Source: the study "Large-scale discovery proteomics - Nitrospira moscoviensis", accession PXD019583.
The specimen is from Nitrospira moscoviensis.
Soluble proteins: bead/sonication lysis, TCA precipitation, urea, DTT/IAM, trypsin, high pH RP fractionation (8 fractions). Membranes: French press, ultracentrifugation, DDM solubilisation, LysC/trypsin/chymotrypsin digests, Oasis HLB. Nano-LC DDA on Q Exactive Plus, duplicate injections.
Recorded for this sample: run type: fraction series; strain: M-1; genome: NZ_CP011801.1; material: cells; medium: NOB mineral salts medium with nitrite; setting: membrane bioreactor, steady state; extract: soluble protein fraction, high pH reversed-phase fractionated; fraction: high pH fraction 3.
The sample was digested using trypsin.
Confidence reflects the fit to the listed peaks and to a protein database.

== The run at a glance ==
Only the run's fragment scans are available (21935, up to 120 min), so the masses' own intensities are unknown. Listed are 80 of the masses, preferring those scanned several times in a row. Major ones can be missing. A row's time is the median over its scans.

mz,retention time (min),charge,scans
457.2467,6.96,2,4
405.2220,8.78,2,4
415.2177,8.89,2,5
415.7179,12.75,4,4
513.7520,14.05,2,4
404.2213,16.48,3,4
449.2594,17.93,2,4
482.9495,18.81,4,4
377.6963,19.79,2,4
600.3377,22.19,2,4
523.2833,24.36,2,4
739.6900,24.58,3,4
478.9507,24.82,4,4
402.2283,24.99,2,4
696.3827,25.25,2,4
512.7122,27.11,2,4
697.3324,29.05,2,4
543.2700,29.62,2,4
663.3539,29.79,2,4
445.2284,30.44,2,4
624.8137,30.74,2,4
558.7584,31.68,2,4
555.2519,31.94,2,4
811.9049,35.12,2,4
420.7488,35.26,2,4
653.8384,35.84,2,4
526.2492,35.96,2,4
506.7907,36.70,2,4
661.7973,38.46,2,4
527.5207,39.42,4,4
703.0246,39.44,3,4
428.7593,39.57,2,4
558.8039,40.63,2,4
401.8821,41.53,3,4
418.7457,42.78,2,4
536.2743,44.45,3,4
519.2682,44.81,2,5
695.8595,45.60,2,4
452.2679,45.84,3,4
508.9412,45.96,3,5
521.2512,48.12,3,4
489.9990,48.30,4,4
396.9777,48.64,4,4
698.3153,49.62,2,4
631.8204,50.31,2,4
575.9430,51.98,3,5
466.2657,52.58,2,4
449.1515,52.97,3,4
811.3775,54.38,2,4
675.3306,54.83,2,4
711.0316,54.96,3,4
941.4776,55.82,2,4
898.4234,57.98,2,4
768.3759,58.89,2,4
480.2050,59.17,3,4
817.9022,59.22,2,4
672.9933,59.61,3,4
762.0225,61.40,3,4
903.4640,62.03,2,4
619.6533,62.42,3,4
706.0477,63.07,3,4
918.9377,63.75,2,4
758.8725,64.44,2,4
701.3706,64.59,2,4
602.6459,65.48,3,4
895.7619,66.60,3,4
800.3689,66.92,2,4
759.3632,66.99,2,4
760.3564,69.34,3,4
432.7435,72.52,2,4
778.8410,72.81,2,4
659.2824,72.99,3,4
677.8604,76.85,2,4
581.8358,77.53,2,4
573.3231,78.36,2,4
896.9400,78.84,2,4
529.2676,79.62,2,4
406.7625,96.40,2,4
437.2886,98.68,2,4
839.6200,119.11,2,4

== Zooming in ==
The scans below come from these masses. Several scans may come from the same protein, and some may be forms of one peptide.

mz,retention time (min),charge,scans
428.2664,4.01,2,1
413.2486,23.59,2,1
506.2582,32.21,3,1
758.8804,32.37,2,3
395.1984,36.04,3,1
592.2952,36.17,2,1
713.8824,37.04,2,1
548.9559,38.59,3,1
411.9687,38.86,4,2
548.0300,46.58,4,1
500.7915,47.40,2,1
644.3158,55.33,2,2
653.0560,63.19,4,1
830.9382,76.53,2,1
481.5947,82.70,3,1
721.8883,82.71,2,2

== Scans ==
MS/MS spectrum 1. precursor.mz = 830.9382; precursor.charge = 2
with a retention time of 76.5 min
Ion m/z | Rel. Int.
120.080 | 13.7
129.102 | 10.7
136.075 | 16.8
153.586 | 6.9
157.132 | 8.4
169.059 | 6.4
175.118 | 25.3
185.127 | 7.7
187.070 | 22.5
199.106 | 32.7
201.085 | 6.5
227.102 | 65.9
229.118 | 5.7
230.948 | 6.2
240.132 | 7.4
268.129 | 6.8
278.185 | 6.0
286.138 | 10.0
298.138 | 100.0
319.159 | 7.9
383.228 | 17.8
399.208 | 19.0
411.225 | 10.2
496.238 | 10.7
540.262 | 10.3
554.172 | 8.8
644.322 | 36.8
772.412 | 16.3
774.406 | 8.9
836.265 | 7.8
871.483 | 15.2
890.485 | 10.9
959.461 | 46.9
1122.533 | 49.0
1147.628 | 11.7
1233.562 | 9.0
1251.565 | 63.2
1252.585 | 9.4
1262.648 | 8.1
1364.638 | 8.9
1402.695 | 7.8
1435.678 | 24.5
Peptide call: EGVLDYLVKPVEGDK
Confidence: 99%
Fragment ions: 129.10 y1-H2O | 136.08 immonium Y | 169.06 b2-H2O | 187.07 b2 | 268.13 b3-H2O | 286.14 b3 | 319.16 y3 | 496.24 b5-H2O | 644.32 y6 | 772.41 y7 | 871.48 y8 | 1147.63 y10 | 1262.65 y11

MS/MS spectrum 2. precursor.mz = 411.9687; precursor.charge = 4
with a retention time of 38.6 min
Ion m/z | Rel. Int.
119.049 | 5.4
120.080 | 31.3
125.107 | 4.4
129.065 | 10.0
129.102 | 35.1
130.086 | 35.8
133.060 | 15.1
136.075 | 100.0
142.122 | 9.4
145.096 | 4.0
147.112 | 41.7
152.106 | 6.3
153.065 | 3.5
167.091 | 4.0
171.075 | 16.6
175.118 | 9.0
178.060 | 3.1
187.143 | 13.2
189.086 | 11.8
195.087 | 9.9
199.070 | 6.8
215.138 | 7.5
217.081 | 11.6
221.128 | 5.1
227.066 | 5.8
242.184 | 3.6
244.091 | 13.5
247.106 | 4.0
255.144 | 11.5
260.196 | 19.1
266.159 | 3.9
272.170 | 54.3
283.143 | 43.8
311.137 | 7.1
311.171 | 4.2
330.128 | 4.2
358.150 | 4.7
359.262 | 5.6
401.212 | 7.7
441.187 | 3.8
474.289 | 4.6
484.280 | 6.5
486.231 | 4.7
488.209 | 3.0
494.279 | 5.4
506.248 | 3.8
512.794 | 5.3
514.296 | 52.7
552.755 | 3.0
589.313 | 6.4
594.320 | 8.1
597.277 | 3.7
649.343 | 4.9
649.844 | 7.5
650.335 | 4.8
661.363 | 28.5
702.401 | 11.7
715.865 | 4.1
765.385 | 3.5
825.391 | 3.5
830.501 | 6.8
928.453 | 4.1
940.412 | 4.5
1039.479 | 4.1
Peptide call: LTDQYGHKIDDVIK
Confidence: 99%
Fragment ions: 129.10 y1-H2O | 130.09 y1-NH3 | 136.08 immonium Y | 147.11 y1 | 187.14 a2 | 215.14 b2 | 242.18 y2-H2O | 260.20 y2 | 330.13 internal-DDV | 358.15 internal-YGH | 359.26 y3 | 474.29 y4 | 484.28 y8(2+) | 512.79 y9(2+) | 589.31 y5 | 594.32 y10(2+) | 649.34 y11-H2O(2+) | 649.84 y11-NH3(2+) | 702.40 y6 | 715.87 y12(2+) | 830.50 y7

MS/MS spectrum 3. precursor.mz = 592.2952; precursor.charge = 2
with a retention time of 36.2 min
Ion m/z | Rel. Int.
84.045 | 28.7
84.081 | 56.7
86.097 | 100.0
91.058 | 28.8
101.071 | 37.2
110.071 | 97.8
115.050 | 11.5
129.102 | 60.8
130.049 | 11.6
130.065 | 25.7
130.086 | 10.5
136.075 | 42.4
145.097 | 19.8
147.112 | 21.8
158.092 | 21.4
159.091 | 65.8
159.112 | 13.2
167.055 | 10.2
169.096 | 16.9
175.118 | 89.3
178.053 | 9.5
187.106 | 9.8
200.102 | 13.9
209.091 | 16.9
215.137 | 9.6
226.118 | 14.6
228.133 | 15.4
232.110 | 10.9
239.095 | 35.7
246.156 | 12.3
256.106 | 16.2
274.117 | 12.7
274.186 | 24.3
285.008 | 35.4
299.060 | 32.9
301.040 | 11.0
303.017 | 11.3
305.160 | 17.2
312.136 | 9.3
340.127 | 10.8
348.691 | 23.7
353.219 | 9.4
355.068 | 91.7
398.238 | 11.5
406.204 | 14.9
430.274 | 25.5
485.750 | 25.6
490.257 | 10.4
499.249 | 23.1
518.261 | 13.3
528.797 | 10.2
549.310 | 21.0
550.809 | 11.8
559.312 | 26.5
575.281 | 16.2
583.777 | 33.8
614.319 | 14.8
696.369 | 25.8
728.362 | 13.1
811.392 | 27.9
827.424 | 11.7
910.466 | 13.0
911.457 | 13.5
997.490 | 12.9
Peptide call: WSVDHEIAAR
Confidence: 99%
Fragment ions: 84.05 immonium E-H2O | 86.10 immonium L/I | 110.07 immonium H | 158.09 y1-NH3 | 159.09 immonium W | 159.11 internal-SV-CO | 169.10 internal-SV-H2O | 175.12 y1 | 187.11 internal-SV | 246.16 y2 | 256.11 b2-H2O | 274.12 b2 | 348.69 y6(2+) | 406.20 y7(2+) | 430.27 y4 | 490.26 y9-H2O(2+) | 499.25 y9(2+) | 559.31 y5 | 583.78 precursor-NH3(2+) | 696.37 y6 | 811.39 y7 | 910.47 y8 | 997.49 y9

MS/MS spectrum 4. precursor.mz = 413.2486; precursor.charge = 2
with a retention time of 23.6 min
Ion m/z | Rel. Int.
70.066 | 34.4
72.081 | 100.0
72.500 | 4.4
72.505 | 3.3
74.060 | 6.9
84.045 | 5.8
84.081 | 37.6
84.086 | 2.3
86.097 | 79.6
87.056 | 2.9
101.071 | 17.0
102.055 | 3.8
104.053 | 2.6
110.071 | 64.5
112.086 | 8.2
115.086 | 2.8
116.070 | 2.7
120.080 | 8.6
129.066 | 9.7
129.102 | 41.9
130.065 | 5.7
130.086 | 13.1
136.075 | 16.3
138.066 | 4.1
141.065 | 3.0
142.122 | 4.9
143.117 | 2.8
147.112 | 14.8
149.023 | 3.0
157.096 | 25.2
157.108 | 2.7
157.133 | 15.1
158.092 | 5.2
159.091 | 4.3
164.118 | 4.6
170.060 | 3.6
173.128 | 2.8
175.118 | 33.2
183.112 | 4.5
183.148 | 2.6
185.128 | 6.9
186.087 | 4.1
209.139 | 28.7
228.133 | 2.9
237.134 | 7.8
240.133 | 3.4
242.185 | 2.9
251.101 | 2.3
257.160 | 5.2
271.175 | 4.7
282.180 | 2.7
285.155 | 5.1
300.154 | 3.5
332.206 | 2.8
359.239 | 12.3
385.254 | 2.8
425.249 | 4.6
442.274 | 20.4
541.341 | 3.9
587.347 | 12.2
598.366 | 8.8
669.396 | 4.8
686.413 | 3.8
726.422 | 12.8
Peptide call: VGAGVGPIR
Confidence: 99%
Fragment ions: 70.07 immonium P | 72.08 immonium V | 86.10 immonium L/I | 101.07 internal-GA-CO | 112.09 immonium R-NH3 | 129.07 internal-GA | 129.10 a2 | 157.10 b2 | 157.11 y1-H2O | 158.09 y1-NH3 | 175.12 y1 | 186.09 internal-GAG | 228.13 b3 | 257.16 a4 | 271.18 y5(2+) | 285.16 b4 | 385.25 y3 | 425.25 y4-NH3 | 442.27 y4 | 541.34 y5 | 598.37 y6 | 669.40 y7 | 726.42 y8

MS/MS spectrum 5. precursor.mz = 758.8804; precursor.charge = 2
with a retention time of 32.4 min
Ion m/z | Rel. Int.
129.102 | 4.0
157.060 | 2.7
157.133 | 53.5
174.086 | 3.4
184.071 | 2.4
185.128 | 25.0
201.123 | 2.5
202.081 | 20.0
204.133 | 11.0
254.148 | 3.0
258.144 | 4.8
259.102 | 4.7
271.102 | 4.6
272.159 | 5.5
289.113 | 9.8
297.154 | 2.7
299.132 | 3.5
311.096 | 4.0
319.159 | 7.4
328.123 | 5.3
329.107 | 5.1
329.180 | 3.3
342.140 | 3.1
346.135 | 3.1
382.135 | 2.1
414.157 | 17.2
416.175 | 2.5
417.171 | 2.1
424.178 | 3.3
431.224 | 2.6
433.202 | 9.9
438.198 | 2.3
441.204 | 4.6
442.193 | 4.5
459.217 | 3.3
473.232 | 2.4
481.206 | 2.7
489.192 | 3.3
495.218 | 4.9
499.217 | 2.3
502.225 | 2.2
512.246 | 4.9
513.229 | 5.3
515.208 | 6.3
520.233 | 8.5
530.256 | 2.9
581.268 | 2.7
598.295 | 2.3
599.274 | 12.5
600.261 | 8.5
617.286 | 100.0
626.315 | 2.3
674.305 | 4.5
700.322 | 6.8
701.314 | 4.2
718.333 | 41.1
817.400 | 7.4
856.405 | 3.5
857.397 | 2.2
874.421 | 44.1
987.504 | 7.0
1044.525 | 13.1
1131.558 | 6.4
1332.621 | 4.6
Peptide call: AISNSGLGVTPSNDGK
Confidence: 99%
Fragment ions: 129.10 y1-H2O | 157.13 a2 | 174.09 internal-SN-CO | 184.07 internal-SN-H2O | 185.13 b2 | 201.12 internal-IS | 202.08 internal-SN | 204.13 y2 | 254.15 b3-H2O | 258.14 internal-SGL | 259.10 internal-NSG | 271.10 internal-SNS-H2O | 272.16 b3 | 289.11 internal-SNS | 299.13 internal-PSN | 319.16 y3 | 346.14 internal-SNSG | 414.16 internal-PSND | 416.18 y4-NH3 | 433.20 y4 | 473.23 b5 | 502.23 y5-H2O | 512.25 b6-H2O | 513.23 b6-NH3 | 520.23 y5 | 530.26 b6 | 599.27 y6-H2O | 600.26 y6-NH3 | 617.29 y6 | 626.32 b7-NH3 | 700.32 y7-H2O | 718.33 y7 | 817.40 y8 | 856.41 y9-H2O | 857.40 y9-NH3 | 874.42 y9 | 987.50 y10 | 1044.53 y11 | 1131.56 y12 | 1332.62 y14

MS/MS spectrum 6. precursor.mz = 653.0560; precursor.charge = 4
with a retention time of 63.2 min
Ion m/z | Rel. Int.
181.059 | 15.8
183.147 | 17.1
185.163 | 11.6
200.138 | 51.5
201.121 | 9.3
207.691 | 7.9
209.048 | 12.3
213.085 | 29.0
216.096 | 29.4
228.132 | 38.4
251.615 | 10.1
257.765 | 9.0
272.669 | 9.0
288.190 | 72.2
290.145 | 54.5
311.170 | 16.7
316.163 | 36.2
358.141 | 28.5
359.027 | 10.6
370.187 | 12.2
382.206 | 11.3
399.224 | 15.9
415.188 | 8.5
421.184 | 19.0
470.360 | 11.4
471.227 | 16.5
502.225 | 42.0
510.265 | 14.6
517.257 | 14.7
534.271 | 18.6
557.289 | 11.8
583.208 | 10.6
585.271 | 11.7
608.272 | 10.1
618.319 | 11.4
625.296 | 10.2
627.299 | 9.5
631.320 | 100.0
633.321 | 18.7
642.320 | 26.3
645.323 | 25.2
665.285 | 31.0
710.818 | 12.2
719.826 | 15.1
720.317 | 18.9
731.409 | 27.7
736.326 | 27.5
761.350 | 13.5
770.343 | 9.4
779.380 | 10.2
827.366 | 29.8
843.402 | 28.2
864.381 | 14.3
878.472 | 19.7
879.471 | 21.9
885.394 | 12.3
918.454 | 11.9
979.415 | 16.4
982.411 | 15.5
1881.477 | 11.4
Peptide call: SQGERLPDATMDHTNIPDPIMDR
Confidence: 90%
Fragment ions: 216.10 b2 | 290.15 y2 | 316.16 y5(2+) | 421.18 y3 | 471.23 internal-QGER | 534.27 y4 | 585.27 b11-NH3(2+) | 631.32 y5 | 710.82 b13-H2O(2+) | 719.83 b13(2+) | 770.34 b14(2+) | 827.37 b15(2+) | 843.40 y7

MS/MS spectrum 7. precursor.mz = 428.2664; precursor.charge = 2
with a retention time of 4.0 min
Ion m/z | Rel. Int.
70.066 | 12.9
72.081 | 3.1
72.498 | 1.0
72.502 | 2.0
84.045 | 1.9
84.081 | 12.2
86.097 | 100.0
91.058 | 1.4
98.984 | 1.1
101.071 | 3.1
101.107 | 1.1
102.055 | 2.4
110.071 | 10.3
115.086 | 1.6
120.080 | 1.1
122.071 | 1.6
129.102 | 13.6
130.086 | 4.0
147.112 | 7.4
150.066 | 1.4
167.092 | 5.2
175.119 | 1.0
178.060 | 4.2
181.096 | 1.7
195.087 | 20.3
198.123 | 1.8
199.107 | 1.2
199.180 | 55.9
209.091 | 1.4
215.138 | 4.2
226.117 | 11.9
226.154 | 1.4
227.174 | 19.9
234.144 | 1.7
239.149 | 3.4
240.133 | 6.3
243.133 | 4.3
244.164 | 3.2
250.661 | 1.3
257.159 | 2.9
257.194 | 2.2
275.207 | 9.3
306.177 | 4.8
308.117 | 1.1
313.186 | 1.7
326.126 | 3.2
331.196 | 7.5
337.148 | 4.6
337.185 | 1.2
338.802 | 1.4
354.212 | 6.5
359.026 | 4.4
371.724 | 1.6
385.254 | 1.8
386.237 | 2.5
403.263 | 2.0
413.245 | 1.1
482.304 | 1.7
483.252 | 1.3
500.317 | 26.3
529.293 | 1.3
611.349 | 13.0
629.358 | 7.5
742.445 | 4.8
Peptide call: LLEPQKK
Confidence: 99%
Fragment ions: 70.07 immonium P | 84.05 immonium E-H2O | 84.08 immonium K-NH3 | 86.10 immonium L/I | 101.07 immonium Q | 101.11 immonium K | 102.06 immonium E | 129.10 y1-H2O | 130.09 y1-NH3 | 147.11 y1 | 198.12 internal-PQ-CO | 199.18 a2 | 215.14 internal-LE-CO | 226.12 internal-PQ | 227.17 b2 | 243.13 internal-LE | 250.66 y4(2+) | 257.16 internal-QK | 257.19 y2-H2O | 275.21 y2 | 306.18 y5-H2O(2+) | 354.21 internal-PQK | 371.72 y6(2+) | 385.25 y3-H2O | 386.24 y3-NH3 | 403.26 y3 | 482.30 y4-H2O | 483.25 internal-EPQK | 500.32 y4 | 611.35 y5-H2O | 629.36 y5 | 742.45 y6

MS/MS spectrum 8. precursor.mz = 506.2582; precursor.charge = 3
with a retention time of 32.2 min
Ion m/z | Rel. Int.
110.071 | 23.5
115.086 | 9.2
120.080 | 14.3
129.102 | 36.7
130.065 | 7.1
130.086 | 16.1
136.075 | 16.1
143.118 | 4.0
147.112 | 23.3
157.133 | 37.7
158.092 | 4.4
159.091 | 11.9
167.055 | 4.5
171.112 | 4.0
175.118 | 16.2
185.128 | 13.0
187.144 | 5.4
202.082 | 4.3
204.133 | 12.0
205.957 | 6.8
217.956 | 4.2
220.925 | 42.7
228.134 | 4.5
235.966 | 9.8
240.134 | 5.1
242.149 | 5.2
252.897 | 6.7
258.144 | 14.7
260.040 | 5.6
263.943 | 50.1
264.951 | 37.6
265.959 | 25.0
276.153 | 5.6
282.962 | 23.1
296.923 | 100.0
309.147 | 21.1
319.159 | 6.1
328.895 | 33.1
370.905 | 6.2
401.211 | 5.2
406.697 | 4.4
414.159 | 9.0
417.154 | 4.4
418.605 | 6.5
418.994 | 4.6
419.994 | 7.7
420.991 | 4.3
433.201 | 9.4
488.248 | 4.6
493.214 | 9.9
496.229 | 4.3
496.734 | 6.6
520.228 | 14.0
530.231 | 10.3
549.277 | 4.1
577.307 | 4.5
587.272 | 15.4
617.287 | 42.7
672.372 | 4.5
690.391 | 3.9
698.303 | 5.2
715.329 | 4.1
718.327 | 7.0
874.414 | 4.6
The same neutral mass as scan 5, in a different charge state and at about the same time. The peaks in common include that scan's b2, y2, y3, y4, y5, y6, y7 and y9.
Peptide call: AISNSGLGVTPSNDGK
Confidence: 99%
Fragment ions: 129.10 y1-H2O | 130.09 y1-NH3 | 147.11 y1 | 157.13 a2 | 185.13 b2 | 204.13 y2 | 228.13 internal-GLG | 240.13 internal-SGL-H2O | 258.14 internal-SGL | 309.15 y6(2+) | 319.16 y3 | 414.16 internal-PSND | 433.20 y4 | 520.23 y5 | 617.29 y6 | 718.33 y7 | 874.41 y9

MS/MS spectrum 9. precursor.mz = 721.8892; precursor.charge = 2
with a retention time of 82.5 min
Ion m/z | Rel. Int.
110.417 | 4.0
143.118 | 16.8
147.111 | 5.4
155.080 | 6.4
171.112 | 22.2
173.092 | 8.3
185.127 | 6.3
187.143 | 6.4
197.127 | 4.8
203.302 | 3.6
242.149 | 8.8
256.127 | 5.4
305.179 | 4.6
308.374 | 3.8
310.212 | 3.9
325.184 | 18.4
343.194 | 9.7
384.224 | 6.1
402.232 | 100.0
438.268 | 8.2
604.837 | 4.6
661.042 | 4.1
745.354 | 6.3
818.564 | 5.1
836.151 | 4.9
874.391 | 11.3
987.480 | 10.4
Peptide call: GLATILEEVDPGTK
Confidence: 99%
Fragment ions: 143.12 a2 | 147.11 y1 | 155.08 internal-PG | 171.11 b2 | 173.09 internal-AT | 185.13 internal-LA | 242.15 b3 | 256.13 internal-PGT | 305.18 y3 | 325.18 b4-H2O | 343.19 b4 | 384.22 y4-H2O | 402.23 y4 | 438.27 b5-H2O | 745.35 y7 | 874.39 y8 | 987.48 y9

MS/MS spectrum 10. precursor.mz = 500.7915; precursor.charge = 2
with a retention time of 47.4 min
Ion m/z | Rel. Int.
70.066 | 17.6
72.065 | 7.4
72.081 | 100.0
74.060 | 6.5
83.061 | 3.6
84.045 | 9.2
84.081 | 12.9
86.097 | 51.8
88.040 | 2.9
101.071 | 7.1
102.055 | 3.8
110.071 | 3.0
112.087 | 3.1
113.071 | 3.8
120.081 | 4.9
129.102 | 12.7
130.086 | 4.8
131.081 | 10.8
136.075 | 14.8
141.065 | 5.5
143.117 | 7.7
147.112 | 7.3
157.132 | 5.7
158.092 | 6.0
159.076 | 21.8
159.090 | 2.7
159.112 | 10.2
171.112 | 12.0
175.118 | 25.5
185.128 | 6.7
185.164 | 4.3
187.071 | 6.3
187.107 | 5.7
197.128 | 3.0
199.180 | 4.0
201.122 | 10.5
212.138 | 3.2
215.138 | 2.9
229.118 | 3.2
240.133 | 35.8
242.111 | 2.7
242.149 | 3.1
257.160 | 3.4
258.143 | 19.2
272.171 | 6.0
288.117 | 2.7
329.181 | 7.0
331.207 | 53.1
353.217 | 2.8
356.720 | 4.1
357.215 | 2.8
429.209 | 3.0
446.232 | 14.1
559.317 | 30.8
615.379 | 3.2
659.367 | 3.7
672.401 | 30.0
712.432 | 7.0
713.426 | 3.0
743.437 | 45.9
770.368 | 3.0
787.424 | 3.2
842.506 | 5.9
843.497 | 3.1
Peptide call: ASVALLDGVR
Confidence: 99%
Fragment ions: 72.08 immonium V | 86.10 immonium L/I | 88.04 immonium D | 112.09 immonium R-NH3 | 131.08 a2 | 141.07 b2-H2O | 143.12 internal-VA-CO | 157.13 internal-AL-CO | 158.09 y1-NH3 | 159.08 b2 | 159.11 internal-SV-CO | 171.11 internal-VA | 175.12 y1 | 185.13 internal-AL | 187.11 internal-SV | 201.12 internal-LD-CO | 229.12 internal-LD | 240.13 b3-H2O | 257.16 y2-NH3 | 258.14 b3 | 329.18 b4 | 331.21 y3 | 429.21 y4-NH3 | 446.23 y4 | 559.32 y5 | 672.40 y6 | 743.44 y7 | 842.51 y8

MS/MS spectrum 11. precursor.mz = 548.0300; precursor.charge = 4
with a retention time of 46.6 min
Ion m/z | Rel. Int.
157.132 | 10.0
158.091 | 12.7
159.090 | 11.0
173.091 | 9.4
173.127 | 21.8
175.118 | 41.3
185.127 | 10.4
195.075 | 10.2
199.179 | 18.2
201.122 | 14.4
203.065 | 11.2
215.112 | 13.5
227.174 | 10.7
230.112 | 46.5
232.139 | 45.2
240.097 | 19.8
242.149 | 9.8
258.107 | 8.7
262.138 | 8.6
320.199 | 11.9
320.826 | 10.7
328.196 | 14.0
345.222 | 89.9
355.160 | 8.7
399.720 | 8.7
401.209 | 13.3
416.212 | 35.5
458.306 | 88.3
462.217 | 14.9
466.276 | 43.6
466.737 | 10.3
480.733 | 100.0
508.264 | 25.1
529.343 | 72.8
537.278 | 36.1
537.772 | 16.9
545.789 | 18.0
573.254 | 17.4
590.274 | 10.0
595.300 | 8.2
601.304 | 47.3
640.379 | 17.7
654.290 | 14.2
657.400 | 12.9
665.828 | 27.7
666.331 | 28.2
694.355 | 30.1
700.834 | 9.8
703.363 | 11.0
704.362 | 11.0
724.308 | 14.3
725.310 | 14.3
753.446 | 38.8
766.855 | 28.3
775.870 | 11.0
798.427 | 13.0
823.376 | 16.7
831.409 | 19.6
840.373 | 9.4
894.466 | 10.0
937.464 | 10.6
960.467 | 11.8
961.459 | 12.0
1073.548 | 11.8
Peptide call: RHVDSVHELQESDQALLGR
Confidence: 99%
Fragment ions: 157.13 internal-AL-CO | 158.09 y1-NH3 | 175.12 y1 | 185.13 internal-AL | 199.18 internal-LL-CO | 203.07 internal-DS | 215.11 y2-NH3 | 227.17 internal-LL | 230.11 internal-QE-CO | 232.14 y2 | 240.10 internal-QE-H2O | 242.15 internal-LQ | 258.11 internal-QE | 320.83 b8(3+) | 328.20 y3-NH3 | 345.22 y3 | 401.21 b10(3+) | 416.21 b7(2+) | 458.31 y4 | 480.73 b8(2+) | 508.26 b4 | 529.34 y5 | 537.28 b9(2+) | 595.30 b5 | 601.30 b10(2+) | 640.38 y6-NH3 | 657.40 y6 | 665.83 b11(2+) | 666.33 b11(2+) isotope | 694.36 b6 | 700.83 b12-NH3(2+) | 766.86 b13(2+) | 831.41 b7 | 960.47 b8 | 1073.55 b9

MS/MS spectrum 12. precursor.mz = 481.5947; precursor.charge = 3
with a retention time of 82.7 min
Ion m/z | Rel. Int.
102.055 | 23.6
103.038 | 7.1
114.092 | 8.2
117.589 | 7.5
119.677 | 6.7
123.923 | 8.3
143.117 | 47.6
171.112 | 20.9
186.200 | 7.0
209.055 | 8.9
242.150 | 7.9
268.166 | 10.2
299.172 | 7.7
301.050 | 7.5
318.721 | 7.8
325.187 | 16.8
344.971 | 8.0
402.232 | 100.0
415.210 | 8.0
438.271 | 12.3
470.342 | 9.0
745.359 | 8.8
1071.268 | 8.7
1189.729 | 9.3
Same neutral mass as scan 9, in a different charge state and at about the same time. The peaks in common include that scan's b2, b3, y4 and y7.
Peptide call: GLATILEEVDPGTK
Confidence: 90%
Fragment ions: 102.06 immonium E | 143.12 a2 | 171.11 b2 | 242.15 b3 | 325.19 b4-H2O | 402.23 y4 | 438.27 b5-H2O | 745.36 y7

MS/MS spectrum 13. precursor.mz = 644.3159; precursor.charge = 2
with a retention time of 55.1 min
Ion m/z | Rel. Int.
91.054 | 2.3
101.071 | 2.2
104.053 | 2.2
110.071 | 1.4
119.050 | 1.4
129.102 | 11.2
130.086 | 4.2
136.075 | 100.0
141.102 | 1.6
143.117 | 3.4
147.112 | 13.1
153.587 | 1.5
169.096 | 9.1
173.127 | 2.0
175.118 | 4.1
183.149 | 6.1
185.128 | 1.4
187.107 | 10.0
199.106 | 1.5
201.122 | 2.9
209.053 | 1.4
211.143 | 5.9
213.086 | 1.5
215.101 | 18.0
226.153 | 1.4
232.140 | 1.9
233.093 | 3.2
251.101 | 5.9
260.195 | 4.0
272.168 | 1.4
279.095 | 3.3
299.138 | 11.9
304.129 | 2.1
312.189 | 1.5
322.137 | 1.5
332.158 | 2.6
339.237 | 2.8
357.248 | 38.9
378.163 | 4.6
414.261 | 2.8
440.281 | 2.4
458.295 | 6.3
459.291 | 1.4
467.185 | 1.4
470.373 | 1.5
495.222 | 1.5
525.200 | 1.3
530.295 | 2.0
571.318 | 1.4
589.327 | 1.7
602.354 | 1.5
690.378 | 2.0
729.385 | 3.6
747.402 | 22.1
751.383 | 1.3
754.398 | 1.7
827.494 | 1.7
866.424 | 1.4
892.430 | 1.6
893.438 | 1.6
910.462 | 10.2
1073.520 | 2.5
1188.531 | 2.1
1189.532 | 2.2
Peptide call: VDYYGTMTPLK
Confidence: 99%
Fragment ions: 104.05 immonium M | 129.10 y1-H2O | 130.09 y1-NH3 | 136.08 immonium Y | 147.11 y1 | 183.15 internal-PL-CO | 187.11 a2 | 199.11 internal-TP | 211.14 internal-PL | 215.10 b2 | 233.09 internal-TM | 251.10 internal-DY-CO | 260.20 y2 | 279.10 internal-DY | 304.13 internal-YGT-H2O | 312.19 internal-TPL | 322.14 internal-YGT | 339.24 y3-H2O | 357.25 y3 | 378.16 b3 | 440.28 y4-H2O | 458.30 y4 | 571.32 y5-H2O | 690.38 y6 | 729.39 y7-H2O | 747.40 y7 | 893.44 y8-NH3 | 910.46 y8 | 1073.52 y9

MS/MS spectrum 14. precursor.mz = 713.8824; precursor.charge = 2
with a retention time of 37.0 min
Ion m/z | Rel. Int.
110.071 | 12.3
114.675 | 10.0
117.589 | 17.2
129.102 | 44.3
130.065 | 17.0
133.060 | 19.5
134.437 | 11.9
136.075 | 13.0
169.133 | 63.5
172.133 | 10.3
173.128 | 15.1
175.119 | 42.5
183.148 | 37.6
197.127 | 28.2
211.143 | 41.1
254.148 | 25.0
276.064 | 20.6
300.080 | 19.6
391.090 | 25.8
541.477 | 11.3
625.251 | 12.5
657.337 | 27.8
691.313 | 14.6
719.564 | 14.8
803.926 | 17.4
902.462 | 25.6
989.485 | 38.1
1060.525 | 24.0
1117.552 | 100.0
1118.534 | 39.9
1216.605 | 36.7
Peptide call: IPVGASGSEQNIVR
Confidence: 99%
Fragment ions: 169.13 internal-PV-CO | 175.12 y1 | 183.15 a2 | 197.13 internal-PV | 211.14 b2 | 254.15 internal-PVG | 657.34 y13(2+) | 902.46 y8 | 989.49 y9 | 1060.53 y10 | 1117.55 y11 | 1216.61 y12

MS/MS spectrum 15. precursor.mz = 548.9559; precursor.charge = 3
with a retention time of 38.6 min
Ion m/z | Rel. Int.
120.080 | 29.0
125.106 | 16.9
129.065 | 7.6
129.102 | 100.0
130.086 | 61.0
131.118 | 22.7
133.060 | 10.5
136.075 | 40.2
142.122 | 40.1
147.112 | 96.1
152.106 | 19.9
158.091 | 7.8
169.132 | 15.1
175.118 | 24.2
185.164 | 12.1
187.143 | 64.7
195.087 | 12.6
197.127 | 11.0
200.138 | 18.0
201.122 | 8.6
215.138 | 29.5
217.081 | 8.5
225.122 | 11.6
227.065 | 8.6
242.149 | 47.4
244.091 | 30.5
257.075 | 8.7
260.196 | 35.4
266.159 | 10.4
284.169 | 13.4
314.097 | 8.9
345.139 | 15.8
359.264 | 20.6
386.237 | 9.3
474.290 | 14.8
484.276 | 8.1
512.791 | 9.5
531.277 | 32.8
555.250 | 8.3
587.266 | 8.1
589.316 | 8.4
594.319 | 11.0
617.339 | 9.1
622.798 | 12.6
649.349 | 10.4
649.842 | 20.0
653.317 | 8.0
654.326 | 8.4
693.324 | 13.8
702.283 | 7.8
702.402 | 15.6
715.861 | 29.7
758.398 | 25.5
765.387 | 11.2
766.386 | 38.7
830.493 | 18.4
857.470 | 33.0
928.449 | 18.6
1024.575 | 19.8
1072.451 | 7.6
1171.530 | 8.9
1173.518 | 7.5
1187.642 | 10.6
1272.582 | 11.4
The same neutral mass as scan 2, at another charge and at about the same time. Shared peaks include scan 2's y4, y5, y6, y7, y8(2+), y9(2+), y10(2+) and y12(2+).
Peptide call: LTDQYGHKIDDVIK
Confidence: 99%
Fragment ions: 129.10 y1-H2O | 130.09 y1-NH3 | 136.08 immonium Y | 147.11 y1 | 187.14 a2 | 195.09 internal-GH | 197.13 b2-H2O | 215.14 b2 | 217.08 internal-TD | 244.09 internal-DQ | 260.20 y2 | 266.16 internal-HK | 345.14 internal-TDQ | 359.26 y3 | 474.29 y4 | 484.28 y8(2+) | 512.79 y9(2+) | 589.32 y5 | 594.32 y10(2+) | 649.35 y11-H2O(2+) | 649.84 y11-NH3(2+) | 702.40 y6 | 715.86 y12(2+) | 766.39 y13(2+) | 830.49 y7 | 1024.58 y9 | 1187.64 y10

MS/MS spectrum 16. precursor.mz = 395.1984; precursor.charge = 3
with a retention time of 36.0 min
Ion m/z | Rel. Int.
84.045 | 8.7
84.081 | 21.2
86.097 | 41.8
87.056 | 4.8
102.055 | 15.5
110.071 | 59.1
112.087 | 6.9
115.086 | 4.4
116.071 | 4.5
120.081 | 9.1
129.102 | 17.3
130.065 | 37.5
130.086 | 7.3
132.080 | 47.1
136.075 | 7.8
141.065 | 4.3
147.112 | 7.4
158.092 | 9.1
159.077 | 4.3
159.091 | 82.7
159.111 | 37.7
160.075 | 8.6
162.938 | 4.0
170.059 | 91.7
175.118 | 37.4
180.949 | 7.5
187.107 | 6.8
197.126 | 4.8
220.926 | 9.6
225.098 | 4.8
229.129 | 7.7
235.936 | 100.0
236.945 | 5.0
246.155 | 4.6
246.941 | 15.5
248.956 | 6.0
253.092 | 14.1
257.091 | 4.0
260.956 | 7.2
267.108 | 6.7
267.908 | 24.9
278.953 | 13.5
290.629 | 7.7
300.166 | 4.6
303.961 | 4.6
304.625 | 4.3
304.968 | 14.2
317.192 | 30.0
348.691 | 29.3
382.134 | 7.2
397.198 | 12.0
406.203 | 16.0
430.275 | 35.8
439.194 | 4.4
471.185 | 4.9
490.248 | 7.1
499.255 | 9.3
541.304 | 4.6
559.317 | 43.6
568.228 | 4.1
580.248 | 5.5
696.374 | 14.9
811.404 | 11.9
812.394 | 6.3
Same neutral mass as scan 3, at another charge and at about the same time. Shared peaks include scan 3's y2, y4, y5, y6, y6(2+), y7, y7(2+) and y9(2+).
Peptide call: WSVDHEIAAR
Confidence: 99%
Fragment ions: 84.05 immonium E-H2O | 86.10 immonium L/I | 102.06 immonium E | 110.07 immonium H | 112.09 immonium R-NH3 | 158.09 y1-NH3 | 159.09 immonium W | 159.11 internal-SV-CO | 175.12 y1 | 187.11 internal-SV | 225.10 internal-DH-CO | 229.13 y2-NH3 | 246.16 y2 | 253.09 internal-DH | 267.11 internal-HE | 300.17 y3-NH3 | 317.19 y3 | 348.69 y6(2+) | 382.13 internal-DHE | 397.20 y7-H2O(2+) | 406.20 y7(2+) | 430.28 y4 | 439.19 internal-SVDH | 490.25 y9-H2O(2+) | 499.26 y9(2+) | 541.30 y5-H2O | 559.32 y5 | 696.37 y6 | 811.40 y7

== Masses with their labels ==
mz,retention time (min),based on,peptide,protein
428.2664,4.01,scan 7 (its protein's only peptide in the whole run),LLEPQKK,4Fe-4S ferredoxin-type domain-containing protein (A0A0K2G9B8) (rests on one peptide)
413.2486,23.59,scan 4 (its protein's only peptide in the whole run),VGAGVGPIR,histidine kinase (A0A0K2GHJ7) (rests on one peptide)
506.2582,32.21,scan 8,AISNSGLGVTPSNDGK,frr
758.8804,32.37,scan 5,AISNSGLGVTPSNDGK,frr
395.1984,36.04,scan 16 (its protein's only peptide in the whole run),WSVDHEIAAR,DoxX family protein (A0A0K2G6I5) (rests on one peptide)
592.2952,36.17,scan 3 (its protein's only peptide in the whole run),WSVDHEIAAR,DoxX family protein (A0A0K2G6I5) (rests on one peptide)
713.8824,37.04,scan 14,IPVGASGSEQNIVR,Lipoprotein (A0A0K2G9A4)
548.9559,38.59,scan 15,LTDQYGHKIDDVIK,frr
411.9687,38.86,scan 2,LTDQYGHKIDDVIK,frr
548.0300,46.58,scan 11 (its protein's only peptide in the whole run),RHVDSVHELQESDQALLGR,Putative HIT-like protein (A0A0K2G8L1) (rests on one peptide)
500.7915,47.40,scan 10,ASVALLDGVR,frr
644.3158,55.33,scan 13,VDYYGTMTPLK,frr
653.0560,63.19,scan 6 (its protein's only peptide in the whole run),SQGERLPDATMDHTNIPDPIMDR,cysE (rests on one peptide)
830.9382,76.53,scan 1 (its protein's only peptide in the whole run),EGVLDYLVKPVEGDK,"Putative Response regulator, CheY-like (A0A0K2GHP0) (rests on one peptide)"
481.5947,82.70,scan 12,GLATILEEVDPGTK,metG
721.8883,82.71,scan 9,GLATILEEVDPGTK,metG

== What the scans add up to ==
- Scans 2, 5, 8, 10, 13 and 15: 4 peptides of Ribosome-recycling factor (frr, A0A0K2GB51). These scans cover residues 34-54, 83-98 and 165-178 of its 187 residues.